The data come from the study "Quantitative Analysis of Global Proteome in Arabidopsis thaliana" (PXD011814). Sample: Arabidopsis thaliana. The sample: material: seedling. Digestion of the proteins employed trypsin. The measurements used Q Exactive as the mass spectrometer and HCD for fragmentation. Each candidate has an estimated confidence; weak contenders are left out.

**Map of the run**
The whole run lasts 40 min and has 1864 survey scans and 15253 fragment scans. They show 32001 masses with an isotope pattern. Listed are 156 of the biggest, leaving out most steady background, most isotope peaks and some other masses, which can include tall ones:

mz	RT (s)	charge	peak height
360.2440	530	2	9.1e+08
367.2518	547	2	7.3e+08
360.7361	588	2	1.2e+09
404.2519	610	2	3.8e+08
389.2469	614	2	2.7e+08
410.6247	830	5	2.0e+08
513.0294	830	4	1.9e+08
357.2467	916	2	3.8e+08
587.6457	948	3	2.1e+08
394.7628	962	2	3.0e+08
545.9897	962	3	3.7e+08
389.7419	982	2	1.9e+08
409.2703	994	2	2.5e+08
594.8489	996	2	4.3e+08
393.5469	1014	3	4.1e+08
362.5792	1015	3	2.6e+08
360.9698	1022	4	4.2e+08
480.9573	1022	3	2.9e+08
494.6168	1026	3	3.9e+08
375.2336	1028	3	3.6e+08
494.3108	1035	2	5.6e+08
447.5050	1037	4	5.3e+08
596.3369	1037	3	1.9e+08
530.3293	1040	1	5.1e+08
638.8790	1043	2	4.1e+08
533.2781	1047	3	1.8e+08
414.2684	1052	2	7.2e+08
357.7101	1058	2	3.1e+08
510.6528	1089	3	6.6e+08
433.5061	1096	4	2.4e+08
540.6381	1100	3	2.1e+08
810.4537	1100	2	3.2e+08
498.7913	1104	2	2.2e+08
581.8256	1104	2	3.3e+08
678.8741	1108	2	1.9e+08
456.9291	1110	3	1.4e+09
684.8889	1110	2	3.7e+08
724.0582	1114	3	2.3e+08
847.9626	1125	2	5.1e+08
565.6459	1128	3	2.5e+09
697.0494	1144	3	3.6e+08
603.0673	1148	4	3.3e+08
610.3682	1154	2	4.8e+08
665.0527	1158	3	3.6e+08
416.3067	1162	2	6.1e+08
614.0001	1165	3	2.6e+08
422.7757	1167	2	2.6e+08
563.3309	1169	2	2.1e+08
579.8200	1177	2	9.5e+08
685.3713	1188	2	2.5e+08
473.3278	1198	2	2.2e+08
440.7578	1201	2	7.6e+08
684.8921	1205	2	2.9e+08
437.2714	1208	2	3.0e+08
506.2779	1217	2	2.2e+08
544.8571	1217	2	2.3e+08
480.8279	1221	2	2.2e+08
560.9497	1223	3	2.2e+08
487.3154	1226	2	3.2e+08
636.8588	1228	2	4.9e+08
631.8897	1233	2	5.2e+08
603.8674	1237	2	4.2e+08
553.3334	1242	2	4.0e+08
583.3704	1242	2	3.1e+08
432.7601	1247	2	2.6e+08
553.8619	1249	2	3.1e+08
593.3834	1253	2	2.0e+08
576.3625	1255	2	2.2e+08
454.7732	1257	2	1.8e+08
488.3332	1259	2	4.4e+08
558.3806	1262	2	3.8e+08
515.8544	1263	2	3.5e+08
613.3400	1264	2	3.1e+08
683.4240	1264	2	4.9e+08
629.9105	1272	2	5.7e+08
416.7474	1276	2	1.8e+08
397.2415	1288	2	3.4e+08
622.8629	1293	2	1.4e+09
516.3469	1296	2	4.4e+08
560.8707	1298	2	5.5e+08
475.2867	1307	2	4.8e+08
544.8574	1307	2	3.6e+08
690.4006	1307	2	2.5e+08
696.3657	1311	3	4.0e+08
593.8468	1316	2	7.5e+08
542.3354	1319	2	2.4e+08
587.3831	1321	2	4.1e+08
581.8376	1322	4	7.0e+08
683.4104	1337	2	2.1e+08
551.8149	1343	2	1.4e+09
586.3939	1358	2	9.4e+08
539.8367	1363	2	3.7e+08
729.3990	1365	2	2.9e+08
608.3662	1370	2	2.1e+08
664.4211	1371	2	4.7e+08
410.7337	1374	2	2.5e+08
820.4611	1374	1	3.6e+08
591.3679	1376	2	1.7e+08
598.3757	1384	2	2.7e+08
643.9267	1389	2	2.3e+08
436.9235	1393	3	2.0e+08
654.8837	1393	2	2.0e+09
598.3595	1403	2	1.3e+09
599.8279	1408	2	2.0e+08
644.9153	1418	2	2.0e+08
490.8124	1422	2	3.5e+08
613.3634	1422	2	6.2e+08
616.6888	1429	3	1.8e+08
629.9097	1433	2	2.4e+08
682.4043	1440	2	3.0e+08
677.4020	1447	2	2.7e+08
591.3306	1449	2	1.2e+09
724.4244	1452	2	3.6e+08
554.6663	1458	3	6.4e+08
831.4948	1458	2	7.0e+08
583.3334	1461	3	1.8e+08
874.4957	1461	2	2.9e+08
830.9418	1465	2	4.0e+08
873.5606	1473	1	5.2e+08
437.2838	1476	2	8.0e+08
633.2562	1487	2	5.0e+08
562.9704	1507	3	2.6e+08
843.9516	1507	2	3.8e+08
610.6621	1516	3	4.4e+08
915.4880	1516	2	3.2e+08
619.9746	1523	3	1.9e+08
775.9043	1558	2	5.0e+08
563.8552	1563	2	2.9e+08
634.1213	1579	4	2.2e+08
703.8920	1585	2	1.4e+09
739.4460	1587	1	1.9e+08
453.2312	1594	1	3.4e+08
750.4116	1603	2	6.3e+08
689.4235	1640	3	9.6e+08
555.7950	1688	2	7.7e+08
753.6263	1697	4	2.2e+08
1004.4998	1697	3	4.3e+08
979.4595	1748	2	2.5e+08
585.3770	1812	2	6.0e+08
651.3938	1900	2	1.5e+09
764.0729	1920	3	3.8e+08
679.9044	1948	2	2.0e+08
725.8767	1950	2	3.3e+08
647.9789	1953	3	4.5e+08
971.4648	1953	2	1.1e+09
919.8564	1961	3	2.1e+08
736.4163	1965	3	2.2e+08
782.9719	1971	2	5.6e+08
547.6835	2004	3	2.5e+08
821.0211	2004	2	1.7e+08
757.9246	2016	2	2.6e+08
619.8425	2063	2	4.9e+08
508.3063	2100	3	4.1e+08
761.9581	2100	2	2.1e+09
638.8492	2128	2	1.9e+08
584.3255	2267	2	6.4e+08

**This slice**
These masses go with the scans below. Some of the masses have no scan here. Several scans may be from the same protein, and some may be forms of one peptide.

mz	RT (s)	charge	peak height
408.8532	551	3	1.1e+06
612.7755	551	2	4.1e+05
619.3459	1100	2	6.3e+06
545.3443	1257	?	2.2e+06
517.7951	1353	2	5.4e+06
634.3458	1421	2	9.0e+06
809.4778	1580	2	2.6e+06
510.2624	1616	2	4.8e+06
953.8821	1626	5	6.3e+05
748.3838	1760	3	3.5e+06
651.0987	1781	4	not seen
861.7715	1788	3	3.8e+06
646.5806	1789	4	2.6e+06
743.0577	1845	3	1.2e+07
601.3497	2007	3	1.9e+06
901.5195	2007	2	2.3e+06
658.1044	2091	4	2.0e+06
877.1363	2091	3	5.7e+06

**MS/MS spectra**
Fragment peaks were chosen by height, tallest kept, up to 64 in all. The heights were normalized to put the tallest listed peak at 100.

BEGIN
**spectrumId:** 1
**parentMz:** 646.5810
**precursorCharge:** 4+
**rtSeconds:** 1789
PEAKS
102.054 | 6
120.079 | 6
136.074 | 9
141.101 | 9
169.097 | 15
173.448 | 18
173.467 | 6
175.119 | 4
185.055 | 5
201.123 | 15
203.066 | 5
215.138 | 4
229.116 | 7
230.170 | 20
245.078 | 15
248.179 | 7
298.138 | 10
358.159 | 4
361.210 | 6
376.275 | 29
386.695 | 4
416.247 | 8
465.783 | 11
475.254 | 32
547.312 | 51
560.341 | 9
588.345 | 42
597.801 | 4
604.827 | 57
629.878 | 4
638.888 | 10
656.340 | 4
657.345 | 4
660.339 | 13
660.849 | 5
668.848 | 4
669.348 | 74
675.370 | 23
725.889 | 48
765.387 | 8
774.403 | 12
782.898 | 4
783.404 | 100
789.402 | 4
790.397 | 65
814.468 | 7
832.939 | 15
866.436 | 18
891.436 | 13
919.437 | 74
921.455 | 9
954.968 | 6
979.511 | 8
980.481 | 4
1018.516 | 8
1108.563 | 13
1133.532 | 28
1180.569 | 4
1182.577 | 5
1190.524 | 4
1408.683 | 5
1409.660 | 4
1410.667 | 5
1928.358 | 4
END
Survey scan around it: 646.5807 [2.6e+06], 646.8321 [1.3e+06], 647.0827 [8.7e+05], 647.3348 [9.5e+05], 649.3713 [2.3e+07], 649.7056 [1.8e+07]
Plausible peptides:
  (tmt)-MNLSDEVDLEDYVSRPDK(tmt) [0.99]
Source protein: 26S proteasome regulatory subunit 6B homolog (RPT3, Q9SEI4)
Fragment assignments: y11²⁺ = 783.404; y9²⁺ = 669.348; b6 = 919.437; b5 = 790.397; y8²⁺ = 604.827; y7²⁺ = 547.312; y10²⁺ = 725.889; b2 = 475.254; y1 = 376.275; b8 = 1133.532; b4 = 675.370; tag ion = 230.170; int. DE = 245.078; int. LS = 201.123; y12²⁺ = 832.939; y9-H2O²⁺ = 660.339; y11-H2O²⁺ = 774.403; y6²⁺ = 465.783; immonium Y = 136.074; a3 = 560.341; y5²⁺ = 416.247; b7 = 1018.516; y5-NH3 = 814.468; int. EV = 229.116; immonium E = 102.054; y14²⁺ = 954.968; b1 = 361.210; int. SD-H2O = 185.055; int. SD = 203.066; int. DLE = 358.159

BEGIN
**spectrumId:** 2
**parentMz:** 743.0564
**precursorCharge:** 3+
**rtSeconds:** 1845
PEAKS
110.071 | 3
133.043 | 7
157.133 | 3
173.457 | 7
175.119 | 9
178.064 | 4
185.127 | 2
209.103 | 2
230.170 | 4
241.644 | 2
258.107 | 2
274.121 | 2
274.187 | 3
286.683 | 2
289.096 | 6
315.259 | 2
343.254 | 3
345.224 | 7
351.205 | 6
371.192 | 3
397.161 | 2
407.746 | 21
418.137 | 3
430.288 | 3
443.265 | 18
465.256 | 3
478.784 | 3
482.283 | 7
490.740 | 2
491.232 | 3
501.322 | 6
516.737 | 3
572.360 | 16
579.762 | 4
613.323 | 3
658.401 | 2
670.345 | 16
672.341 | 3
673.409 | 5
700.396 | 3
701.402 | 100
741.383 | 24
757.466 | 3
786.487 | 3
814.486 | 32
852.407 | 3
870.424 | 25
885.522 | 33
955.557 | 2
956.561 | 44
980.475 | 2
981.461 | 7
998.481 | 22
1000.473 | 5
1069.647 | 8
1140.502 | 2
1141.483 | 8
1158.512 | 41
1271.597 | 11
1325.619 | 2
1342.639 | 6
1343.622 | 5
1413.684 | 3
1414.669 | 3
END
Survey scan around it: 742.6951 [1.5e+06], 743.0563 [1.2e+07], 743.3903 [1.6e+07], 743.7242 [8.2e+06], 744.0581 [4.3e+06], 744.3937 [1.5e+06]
Plausible peptides:
  (tmt)-ISAAEIAAIC(cam)QEAGMHAVR [0.99]
Source protein: 26S proteasome regulatory subunit 6B homolog (RPT3, Q9SEI4)
Fragment assignments: b5 = 701.402; b8 = 956.561; y10 = 1158.512; b7 = 885.522; b6 = 814.486; y8 = 870.424; y7 = 741.383; y9 = 998.481; y6 = 670.345; b4 = 572.360; y11 = 1271.597; y1 = 175.119; b9 = 1069.647; y10-NH3 = 1141.483; y9-NH3 = 981.461; immonium C(cam) = 133.043; y4 = 482.283; y3 = 345.224; int. C(cam)Q = 289.096; b3 = 501.322; y12 = 1342.639; a5 = 673.409; tag ion = 230.170; y10²⁺ = 579.762; b2 = 430.288; y2 = 274.187; int. C(cam)QE = 418.137; y13 = 1413.684; immonium H = 110.071; b1 = 343.254; y5 = 613.323; y9-NH3²⁺ = 491.232; y8-H2O = 852.407; y4-NH3 = 465.256; y7²⁺ = 371.192; a6 = 786.487; int. IA-CO = 157.133; int. IC(cam) = 274.121; y9-H2O²⁺ = 490.740; y4²⁺ = 241.644; int. QE = 258.107; a1 = 315.259; y9-H2O = 980.475; y12-NH3 = 1325.619; int. HA = 209.103; int. IA = 185.127; y10-H2O = 1140.502

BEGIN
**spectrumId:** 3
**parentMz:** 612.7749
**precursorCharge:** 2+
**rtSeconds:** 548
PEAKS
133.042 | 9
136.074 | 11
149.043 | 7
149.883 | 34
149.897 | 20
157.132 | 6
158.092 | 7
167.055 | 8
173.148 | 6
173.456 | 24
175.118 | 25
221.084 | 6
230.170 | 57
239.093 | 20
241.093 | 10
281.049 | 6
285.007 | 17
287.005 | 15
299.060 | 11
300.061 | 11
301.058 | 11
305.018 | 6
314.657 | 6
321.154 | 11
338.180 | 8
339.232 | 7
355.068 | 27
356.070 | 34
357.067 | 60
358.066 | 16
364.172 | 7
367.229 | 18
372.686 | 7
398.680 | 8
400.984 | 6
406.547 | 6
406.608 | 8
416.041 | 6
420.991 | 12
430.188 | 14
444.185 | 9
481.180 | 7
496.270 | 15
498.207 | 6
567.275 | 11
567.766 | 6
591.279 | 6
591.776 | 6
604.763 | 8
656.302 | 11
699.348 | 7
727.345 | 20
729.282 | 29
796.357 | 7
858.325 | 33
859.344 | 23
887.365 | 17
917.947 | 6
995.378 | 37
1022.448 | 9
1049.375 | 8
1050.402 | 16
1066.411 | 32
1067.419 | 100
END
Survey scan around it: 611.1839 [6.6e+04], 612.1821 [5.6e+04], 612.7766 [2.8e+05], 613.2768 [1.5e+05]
Plausible peptides:
  (tmt)-HEC(cam)AC(cam)YR [0.99]
Source protein: Gibberellin-regulated protein 7 (GASA7, O82328)
Fragment assignments: tag ion = 230.170; y6 = 858.325; y5 = 729.282; y1 = 175.118; b4 = 727.345; b1 = 367.229; b5 = 887.365; b2 = 496.270; b3 = 656.302; y2-NH3 = 321.154; immonium Y = 136.074; immonium C(cam) = 133.042; b5²⁺ = 444.185; y2 = 338.180; a1 = 339.232; y3-NH3 = 481.180; b4²⁺ = 364.172; y1-NH3 = 158.092; y3 = 498.207

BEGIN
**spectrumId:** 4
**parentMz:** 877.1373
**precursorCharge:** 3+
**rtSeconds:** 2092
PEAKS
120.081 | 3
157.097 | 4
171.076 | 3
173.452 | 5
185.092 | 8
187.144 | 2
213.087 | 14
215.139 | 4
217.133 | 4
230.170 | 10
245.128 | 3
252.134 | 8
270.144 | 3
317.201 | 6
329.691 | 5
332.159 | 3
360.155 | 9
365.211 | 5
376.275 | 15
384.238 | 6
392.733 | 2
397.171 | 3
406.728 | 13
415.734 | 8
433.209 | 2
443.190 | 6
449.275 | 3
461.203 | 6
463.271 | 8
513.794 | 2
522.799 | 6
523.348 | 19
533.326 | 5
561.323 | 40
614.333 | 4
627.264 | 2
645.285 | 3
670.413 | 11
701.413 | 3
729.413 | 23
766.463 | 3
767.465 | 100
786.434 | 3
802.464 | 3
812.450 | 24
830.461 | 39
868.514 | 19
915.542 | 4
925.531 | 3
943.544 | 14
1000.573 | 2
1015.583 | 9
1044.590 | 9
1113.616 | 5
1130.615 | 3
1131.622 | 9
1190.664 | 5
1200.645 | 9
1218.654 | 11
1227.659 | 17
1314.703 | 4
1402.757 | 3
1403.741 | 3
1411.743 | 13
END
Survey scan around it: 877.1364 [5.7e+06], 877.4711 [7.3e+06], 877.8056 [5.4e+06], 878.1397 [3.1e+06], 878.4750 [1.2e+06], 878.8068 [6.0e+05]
Plausible peptides:
  (tmt)-SPFPATITSSPSPDFTPFFK(tmt) [0.99]
Source protein: GCN5-related N-acetyltransferase 8 (GNAT8, Q9ZV06)
Fragment assignments: y4 = 767.465; b3 = 561.323; b6 = 830.461; b6-H2O = 812.450; b5 = 729.413; y2 = 523.348; y5 = 868.514; y8 = 1227.659; y1 = 376.275; b7 = 943.544; int. PD = 213.087; y10 = 1411.743; y3 = 670.413; b10 = 1218.654; tag ion = 230.170; b9 = 1131.622; y6 = 1015.583; b10-H2O = 1200.645; b8 = 1044.590; int. PDF = 360.155; int. SP = 185.092; int. PAT-H2O = 252.134; y4²⁺ = 384.238; b1 = 317.201; int. PDFT = 461.203; a3 = 533.326; b9-H2O = 1113.616; a10 = 1190.664; y8²⁺ = 614.333; y9 = 1314.703; int. SP-CO = 157.097; int. PF-CO = 217.133; int. TI = 215.139; int. PAT = 270.144; a5 = 701.413; int. PF = 245.128; int. PSPD = 397.171; b7-H2O = 925.531; y7 = 1130.615; a6 = 802.464; int. PSPDFT = 645.285; immonium F = 120.081; int. TI-CO = 187.144

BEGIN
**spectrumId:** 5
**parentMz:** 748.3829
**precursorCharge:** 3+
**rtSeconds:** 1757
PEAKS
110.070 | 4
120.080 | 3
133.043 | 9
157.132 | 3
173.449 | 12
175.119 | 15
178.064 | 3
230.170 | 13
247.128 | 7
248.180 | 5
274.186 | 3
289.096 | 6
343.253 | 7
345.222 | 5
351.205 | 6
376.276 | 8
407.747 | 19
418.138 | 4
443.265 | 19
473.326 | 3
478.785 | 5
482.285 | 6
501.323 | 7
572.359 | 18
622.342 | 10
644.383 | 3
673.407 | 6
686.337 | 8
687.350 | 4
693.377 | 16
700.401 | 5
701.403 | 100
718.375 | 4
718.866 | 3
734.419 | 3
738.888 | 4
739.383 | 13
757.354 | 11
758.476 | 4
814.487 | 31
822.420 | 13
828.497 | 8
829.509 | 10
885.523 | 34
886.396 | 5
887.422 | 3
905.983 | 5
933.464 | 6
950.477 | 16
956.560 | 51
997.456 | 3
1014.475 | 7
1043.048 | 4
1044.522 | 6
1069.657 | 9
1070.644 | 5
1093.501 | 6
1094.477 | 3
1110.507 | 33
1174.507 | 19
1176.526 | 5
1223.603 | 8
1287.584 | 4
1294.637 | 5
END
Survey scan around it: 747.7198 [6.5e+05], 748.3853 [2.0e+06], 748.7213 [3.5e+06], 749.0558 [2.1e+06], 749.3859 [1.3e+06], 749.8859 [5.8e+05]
Against scan 2, this peptide measures about 15.98 Da heavier. Shared peaks include scan 2's b5, b6, b7, b8, y1, y2, y3 and y4. Shifted by that mass: scan 2's y6 to 686.337, y9 to 1014.475, y10 to 1174.507, y11 to 1287.584.
Plausible peptides:
  (tmt)-ISAAEIAAIC(cam)QEAGM(ox)HAVR [0.90]
Source protein: 26S proteasome regulatory subunit 6B homolog (RPT3, Q9SEI4)
Fragment assignments: b5 = 701.403; b8 = 956.560; b7 = 885.523; y10-CH4SO = 1110.507; b6 = 814.487; y10 = 1174.507; b4 = 572.359; y9-CH4SO = 950.477; y7-CH4SO = 693.377; y1 = 175.119; y8-CH4SO = 822.420; tag ion = 230.170; y6-CH4SO = 622.342; immonium C(cam) = 133.043; y6 = 686.337; b3 = 501.323; y9 = 1014.475; b1 = 343.253; int. C(cam)Q = 289.096; y4 = 482.285; a5 = 673.407; y3 = 345.222; y12-CH4SO = 1294.637; immonium H = 110.070; int. C(cam)QE = 418.138; y11 = 1287.584; y2 = 274.186; a3 = 473.326; y9-NH3 = 997.456

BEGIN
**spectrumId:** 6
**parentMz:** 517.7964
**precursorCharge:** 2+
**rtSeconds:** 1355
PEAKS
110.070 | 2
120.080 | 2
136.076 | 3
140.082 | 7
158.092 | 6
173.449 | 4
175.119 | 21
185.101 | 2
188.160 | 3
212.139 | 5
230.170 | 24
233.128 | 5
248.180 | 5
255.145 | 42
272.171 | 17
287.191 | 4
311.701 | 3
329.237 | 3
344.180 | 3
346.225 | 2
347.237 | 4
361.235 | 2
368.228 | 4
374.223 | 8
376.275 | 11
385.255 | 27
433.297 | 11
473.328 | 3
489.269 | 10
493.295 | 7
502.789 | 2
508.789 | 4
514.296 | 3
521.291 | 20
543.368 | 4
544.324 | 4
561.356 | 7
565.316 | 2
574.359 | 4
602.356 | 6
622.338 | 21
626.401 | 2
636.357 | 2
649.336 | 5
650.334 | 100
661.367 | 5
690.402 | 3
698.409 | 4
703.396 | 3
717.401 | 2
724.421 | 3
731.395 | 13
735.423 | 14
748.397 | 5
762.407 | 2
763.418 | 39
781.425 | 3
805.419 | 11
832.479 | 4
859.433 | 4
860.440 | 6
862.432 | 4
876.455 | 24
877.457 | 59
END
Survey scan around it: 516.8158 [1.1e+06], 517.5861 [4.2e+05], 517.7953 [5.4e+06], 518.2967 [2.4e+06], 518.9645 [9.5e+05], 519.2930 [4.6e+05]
Plausible peptides:
  (tmt)-GSFELPR [0.99]
Source protein: Syntaxin-132 (SYP132, Q8VZU2)
Fragment assignments: b4 = 650.334; y2-NH3 = 255.145; b5 = 763.418; y3 = 385.255; tag ion = 230.170; a4 = 622.338; y1 = 175.119; b3 = 521.291; y2 = 272.171; a5 = 735.423; b2 = 374.223; a3 = 493.295; y1-NH3 = 158.092; y6 = 748.397; y5 = 661.367; b1 = 287.191; y3-NH3 = 368.228; prec-H2O²⁺ = 508.789; y4 = 514.296; a2 = 346.225; immonium F = 120.080

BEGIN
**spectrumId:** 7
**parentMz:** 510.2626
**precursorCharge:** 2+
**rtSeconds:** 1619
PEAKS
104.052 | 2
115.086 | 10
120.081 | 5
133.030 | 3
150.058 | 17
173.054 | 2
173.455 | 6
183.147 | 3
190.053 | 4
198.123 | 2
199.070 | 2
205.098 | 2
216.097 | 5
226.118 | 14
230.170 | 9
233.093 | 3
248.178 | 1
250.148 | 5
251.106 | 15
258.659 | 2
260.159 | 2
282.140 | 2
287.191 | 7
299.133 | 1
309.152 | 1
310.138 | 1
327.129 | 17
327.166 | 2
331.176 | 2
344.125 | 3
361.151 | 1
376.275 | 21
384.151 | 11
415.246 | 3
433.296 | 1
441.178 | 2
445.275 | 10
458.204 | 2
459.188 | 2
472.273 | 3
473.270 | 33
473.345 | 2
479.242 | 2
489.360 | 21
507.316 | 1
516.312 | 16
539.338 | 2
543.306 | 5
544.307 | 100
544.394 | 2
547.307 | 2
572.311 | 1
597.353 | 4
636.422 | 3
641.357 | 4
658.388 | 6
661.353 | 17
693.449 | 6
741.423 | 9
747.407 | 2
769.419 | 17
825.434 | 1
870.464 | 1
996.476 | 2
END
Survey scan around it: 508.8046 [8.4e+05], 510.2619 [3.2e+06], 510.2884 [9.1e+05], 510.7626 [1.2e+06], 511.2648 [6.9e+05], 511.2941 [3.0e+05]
Plausible peptides:
  (tmt)-GWAPQTM [0.99]
Source protein: Flavonol 7-O-rhamnosyltransferase (UGT89C1, Q9LNE6)
Fragment assignments: b3 = 544.307; b2 = 473.270; b5 = 769.419; y1 = 150.058; a3 = 516.312; y2 = 251.106; int. PQ = 226.118; a2 = 445.275; a5 = 741.423; tag ion = 230.170; b1 = 287.191; b4 = 641.357; y2-H2O = 233.093; int. PQT = 327.166; y4-NH3 = 459.188; immonium M = 104.052; y4-H2O = 458.204; int. PQ-CO = 198.123; int. PQT-H2O = 309.152; b6 = 870.464; y3-H2O = 361.151

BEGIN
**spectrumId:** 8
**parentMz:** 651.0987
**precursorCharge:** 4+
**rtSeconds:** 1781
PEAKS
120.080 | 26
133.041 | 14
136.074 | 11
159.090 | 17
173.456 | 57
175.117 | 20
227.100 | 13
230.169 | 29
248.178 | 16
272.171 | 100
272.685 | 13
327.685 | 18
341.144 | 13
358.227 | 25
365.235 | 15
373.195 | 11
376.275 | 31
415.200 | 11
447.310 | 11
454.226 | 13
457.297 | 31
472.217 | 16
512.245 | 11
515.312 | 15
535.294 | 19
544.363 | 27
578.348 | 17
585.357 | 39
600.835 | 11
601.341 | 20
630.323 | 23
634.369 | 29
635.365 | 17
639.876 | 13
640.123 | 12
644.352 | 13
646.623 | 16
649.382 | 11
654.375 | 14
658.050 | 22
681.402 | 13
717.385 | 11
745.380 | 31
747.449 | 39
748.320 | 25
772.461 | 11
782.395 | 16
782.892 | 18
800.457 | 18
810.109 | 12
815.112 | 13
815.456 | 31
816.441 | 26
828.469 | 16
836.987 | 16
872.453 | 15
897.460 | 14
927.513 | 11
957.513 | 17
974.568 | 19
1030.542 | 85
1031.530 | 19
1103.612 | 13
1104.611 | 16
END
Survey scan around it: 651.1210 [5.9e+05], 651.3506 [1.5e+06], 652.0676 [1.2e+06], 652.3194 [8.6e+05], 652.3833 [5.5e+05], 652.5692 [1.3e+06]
Plausible peptides: unidentified

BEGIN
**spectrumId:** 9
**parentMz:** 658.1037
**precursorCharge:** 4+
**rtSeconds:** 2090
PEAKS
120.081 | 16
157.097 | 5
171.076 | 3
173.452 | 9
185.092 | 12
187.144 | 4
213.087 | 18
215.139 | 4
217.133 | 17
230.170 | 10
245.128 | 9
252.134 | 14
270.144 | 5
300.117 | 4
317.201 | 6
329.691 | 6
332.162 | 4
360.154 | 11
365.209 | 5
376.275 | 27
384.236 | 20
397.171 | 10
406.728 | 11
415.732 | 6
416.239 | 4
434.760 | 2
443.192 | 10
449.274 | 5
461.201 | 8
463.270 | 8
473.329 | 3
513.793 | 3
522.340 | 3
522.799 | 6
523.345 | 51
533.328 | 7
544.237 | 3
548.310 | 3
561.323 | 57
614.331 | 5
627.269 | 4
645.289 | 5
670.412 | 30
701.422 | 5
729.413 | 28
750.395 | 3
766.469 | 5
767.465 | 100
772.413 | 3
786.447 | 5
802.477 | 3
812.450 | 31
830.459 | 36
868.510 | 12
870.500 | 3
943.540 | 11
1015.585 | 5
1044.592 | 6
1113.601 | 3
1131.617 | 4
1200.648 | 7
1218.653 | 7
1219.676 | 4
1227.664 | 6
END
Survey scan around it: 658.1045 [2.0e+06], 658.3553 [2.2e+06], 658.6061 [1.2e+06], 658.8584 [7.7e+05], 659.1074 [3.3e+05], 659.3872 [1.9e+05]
The same neutral mass as scan 4, in a different charge state and at about the same time. The peaks in common include that scan's y2, y3, y4, y4²⁺, y5, y6, y8 and y8²⁺.
Plausible peptides:
  (tmt)-SPFPATITSSPSPDFTPFFK(tmt) [0.99]
Source protein: GCN5-related N-acetyltransferase 8 (GNAT8, Q9ZV06)
Fragment assignments: y4 = 767.465; b3 = 561.323; y2 = 523.345; b6 = 830.459; b6-H2O = 812.450; y3 = 670.412; b5 = 729.413; y1 = 376.275; y4²⁺ = 384.236; int. PD = 213.087; int. PF-CO = 217.133; immonium F = 120.081; int. PAT-H2O = 252.134; y5 = 868.510; int. SP = 185.092; int. PDF = 360.154; b7 = 943.540; tag ion = 230.170; int. PSPD = 397.171; int. PF = 245.128; int. PDFT = 461.201; b10 = 1218.653; b10-H2O = 1200.648; a3 = 533.328; y8 = 1227.664; b1 = 317.201; b8 = 1044.592; int. PSPDFT = 645.289; int. SP-CO = 157.097; y8²⁺ = 614.331; y6 = 1015.585; a5 = 701.422; int. PAT = 270.144; b9 = 1131.617; int. TI-CO = 187.144; int. SPD = 300.117; int. TI = 215.139; int. PSPDF = 544.237; y5²⁺ = 434.760

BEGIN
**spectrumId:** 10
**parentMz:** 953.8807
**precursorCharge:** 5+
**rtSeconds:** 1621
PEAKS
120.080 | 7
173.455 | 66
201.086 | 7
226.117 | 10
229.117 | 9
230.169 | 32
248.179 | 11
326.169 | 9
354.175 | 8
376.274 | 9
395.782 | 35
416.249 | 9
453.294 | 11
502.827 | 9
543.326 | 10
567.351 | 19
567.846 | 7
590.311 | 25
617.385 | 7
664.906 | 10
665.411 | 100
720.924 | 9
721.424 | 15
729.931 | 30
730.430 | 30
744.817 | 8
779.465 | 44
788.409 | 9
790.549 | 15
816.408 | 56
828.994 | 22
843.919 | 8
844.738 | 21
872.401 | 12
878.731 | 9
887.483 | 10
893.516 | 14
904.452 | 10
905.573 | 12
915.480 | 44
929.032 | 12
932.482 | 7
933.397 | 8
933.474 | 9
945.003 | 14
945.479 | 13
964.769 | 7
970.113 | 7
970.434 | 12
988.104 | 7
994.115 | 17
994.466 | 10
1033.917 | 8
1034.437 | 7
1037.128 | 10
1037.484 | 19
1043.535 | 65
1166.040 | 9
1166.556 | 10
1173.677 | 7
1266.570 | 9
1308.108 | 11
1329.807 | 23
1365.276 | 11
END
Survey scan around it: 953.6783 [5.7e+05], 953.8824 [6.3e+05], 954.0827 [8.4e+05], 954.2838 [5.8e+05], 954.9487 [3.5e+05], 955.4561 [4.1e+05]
Plausible peptides:
  (tmt)-WSSPEVQPQQQQMAHSHDAETFEAEVVEPVEVDGK(tmt)K(tmt) with an M+1 precursor [0.75]
  another sequence or form [0.25]
Source protein: Heat shock protein 90-6, mitochondrial (HSP90-6, F4JFN3), if the peptide is right
Fragment assignments: y8²⁺ = 665.411; b7 = 1043.535; b5 = 816.408; b6 = 915.480; y10²⁺ = 779.465; y3²⁺ = 395.782; tag ion = 230.169; y9²⁺+i = 730.430; y9²⁺ = 729.931; b3 = 590.311; y8 = 1329.807; y11²⁺ = 828.994; y6²⁺ = 567.351; y3 = 790.549; y9-NH3²⁺ = 721.424; y12²⁺ = 893.516; y13²⁺ = 929.032; y4 = 905.573; y4²⁺ = 453.294; b21-NH3²⁺ = 1308.108; a6 = 887.483; int. QP = 226.117; y5²⁺ = 502.827; b18²⁺ = 1166.040; y9-H2O²⁺ = 720.924; y1 = 376.274; b1 = 416.249; int. EV = 229.117; int. PEV = 326.169; a5 = 788.409; int. QPQ = 354.175; b23³⁺ = 970.113; immonium F = 120.080; int. AE = 201.086

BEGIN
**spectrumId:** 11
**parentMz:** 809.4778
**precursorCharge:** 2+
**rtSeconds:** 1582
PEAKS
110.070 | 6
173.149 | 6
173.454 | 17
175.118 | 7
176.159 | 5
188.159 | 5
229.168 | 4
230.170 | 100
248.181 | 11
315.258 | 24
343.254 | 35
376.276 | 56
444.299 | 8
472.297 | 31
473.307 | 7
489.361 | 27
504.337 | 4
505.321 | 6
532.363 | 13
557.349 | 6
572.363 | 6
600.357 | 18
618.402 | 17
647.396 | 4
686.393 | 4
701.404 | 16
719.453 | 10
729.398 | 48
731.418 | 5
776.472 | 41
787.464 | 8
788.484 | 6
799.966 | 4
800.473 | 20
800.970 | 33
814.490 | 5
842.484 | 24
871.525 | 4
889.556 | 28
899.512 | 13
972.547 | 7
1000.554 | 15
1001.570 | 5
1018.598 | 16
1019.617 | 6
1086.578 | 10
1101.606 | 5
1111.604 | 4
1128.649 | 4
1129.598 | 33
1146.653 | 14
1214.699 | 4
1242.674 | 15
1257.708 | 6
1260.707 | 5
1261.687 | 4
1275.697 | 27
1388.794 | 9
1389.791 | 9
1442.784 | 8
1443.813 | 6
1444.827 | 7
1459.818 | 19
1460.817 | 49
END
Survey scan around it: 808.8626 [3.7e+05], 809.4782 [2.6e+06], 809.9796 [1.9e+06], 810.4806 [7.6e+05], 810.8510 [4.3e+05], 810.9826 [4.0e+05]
Plausible peptides:
  (tmt)-IEQELGTEIK(tmt) [0.99]
Source protein: DEAD-box ATP-dependent RNA helicase 8 (RH8, Q8RXK6)
Fragment assignments: tag ion = 230.170; y1 = 376.276; b4 = 729.398; y5 = 776.472; b1 = 343.254; b8 = 1129.598; prec-NH3²⁺ = 800.970; b2 = 472.297; y6 = 889.556; y2 = 489.361; y9 = 1275.697; b5 = 842.484; a1 = 315.258; prec-H2O²⁺ = 800.473; b3 = 600.357; y3 = 618.402; a4 = 701.404; y7 = 1018.598; b7 = 1000.554; b9 = 1242.674; y8 = 1146.653; b6 = 899.512; y4 = 719.453; a2 = 444.299; a3 = 572.363; y7-NH3 = 1001.570; a5 = 814.490; a8 = 1101.606; y8-H2O = 1128.649

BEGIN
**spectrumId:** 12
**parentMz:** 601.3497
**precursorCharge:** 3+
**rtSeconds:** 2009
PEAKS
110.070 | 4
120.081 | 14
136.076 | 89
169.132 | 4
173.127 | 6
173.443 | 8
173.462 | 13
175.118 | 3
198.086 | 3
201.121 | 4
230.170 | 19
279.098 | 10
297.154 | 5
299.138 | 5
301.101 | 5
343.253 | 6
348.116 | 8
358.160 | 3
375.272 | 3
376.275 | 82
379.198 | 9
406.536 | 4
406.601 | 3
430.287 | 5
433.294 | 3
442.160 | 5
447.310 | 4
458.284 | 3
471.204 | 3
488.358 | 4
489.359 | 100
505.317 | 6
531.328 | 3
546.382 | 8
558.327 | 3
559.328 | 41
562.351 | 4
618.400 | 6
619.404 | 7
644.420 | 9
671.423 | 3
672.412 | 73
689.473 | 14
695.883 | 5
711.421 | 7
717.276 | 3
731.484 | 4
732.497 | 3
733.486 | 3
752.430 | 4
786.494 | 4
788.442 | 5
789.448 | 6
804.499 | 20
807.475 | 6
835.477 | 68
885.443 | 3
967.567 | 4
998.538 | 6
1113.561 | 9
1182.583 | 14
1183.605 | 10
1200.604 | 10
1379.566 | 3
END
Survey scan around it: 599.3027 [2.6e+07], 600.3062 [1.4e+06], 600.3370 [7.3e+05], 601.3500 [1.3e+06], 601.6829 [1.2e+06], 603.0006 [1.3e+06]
Plausible peptides:
  (tmt)-LSEIYYDSLLK(tmt) [0.99]
Source protein: Haloacid dehalogenase-like hydrolase (HAD) superfamily protein (At3g10970, F4J511)
Fragment assignments: y2 = 489.359; immonium Y = 136.076; y1 = 376.275; b4 = 672.412; b5 = 835.477; b3 = 559.328; y5 = 804.499; tag ion = 230.170; y4 = 689.473; b8-H2O = 1182.583; int. YD = 279.098; b8 = 1200.604; b7 = 1113.561; a4 = 644.420; int. SL-CO = 173.127; b6 = 998.538; b1 = 343.253; a5 = 807.475; int. YYD = 442.160; b2 = 430.287; y5-H2O = 786.494; int. SL = 201.121; y6 = 967.567; a3 = 531.328

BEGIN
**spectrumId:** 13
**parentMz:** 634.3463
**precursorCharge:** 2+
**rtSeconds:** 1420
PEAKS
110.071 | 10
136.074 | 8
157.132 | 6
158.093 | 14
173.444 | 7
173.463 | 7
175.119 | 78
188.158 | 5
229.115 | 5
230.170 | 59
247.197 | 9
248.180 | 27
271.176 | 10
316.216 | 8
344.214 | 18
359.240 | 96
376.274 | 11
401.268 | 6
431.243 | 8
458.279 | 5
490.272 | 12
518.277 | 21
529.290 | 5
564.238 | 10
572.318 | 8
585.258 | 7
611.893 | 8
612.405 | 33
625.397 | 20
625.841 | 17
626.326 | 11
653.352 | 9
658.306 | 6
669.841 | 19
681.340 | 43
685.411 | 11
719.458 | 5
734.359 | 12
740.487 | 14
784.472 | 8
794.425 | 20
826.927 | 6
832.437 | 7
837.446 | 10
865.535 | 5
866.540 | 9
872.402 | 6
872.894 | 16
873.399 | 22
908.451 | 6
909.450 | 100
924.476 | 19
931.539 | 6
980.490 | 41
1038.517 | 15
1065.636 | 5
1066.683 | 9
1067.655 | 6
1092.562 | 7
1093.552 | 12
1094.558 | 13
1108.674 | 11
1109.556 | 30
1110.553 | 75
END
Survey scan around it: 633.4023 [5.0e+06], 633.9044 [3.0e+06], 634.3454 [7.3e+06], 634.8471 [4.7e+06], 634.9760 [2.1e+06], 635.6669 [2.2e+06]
Plausible peptides:
  (tmt)-NSSYLDALR [0.99]
Source protein: Flavonol 7-O-rhamnosyltransferase (UGT89C1, Q9LNE6)
Fragment assignments: b6 = 909.450; y3 = 359.240; y1 = 175.119; tag ion = 230.170; b4 = 681.340; b7 = 980.490; b3 = 518.277; b5 = 794.425; y8 = 924.476; b1 = 344.214; y1-NH3 = 158.093; y2-NH3 = 271.176; y7 = 837.446; b2 = 431.243; immonium Y = 136.074; a1 = 316.216

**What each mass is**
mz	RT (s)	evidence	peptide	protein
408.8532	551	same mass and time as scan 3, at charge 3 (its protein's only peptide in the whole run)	(tmt)-HEC(cam)AC(cam)YR	GASA7 (rests on one peptide)
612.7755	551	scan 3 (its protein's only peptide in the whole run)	(tmt)-HEC(cam)AC(cam)YR	GASA7 (rests on one peptide)
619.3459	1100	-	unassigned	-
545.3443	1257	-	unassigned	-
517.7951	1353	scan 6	(tmt)-GSFELPR	SYP132
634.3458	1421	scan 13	(tmt)-NSSYLDALR	UGT89C1
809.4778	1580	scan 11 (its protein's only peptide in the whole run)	(tmt)-IEQELGTEIK(tmt)	RH8 (rests on one peptide)
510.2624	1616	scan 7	(tmt)-GWAPQTM	UGT89C1
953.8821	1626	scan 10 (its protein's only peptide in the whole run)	(tmt)-WSSPEVQPQQQQMAHSHDAETFEAEVVEPVEVDGK(tmt)K(tmt) with an M+1 precursor (uncertain)	HSP90-6, if the peptide is right (rests on one peptide)
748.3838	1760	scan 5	(tmt)-ISAAEIAAIC(cam)QEAGM(ox)HAVR	RPT3
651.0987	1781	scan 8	unassigned	-
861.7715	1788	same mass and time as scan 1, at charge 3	(tmt)-MNLSDEVDLEDYVSRPDK(tmt)	RPT3
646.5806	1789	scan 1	(tmt)-MNLSDEVDLEDYVSRPDK(tmt)	RPT3
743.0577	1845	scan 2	(tmt)-ISAAEIAAIC(cam)QEAGMHAVR	RPT3
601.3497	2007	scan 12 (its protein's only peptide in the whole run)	(tmt)-LSEIYYDSLLK(tmt)	Haloacid dehalogenase-like hydrolase (HAD) superfamily protein (F4J511) (rests on one peptide)
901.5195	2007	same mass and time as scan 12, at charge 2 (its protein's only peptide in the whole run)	(tmt)-LSEIYYDSLLK(tmt)	Haloacid dehalogenase-like hydrolase (HAD) superfamily protein (F4J511) (rests on one peptide)
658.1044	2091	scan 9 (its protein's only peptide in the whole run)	(tmt)-SPFPATITSSPSPDFTPFFK(tmt)	GNAT8 (rests on one peptide)
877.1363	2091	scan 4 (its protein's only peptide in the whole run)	(tmt)-SPFPATITSSPSPDFTPFFK(tmt)	GNAT8 (rests on one peptide)

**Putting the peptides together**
- Scans 1, 2 and 5: 2 peptides of 26S proteasome regulatory subunit 6B homolog (RPT3, Q9SEI4). These scans cover residues 342-378 of its 408 residues.
- Scans 7 and 13: 2 peptides of Flavonol 7-O-rhamnosyltransferase (UGT89C1, Q9LNE6). These scans cover residues 47-55 and 313-319 of its 435 residues.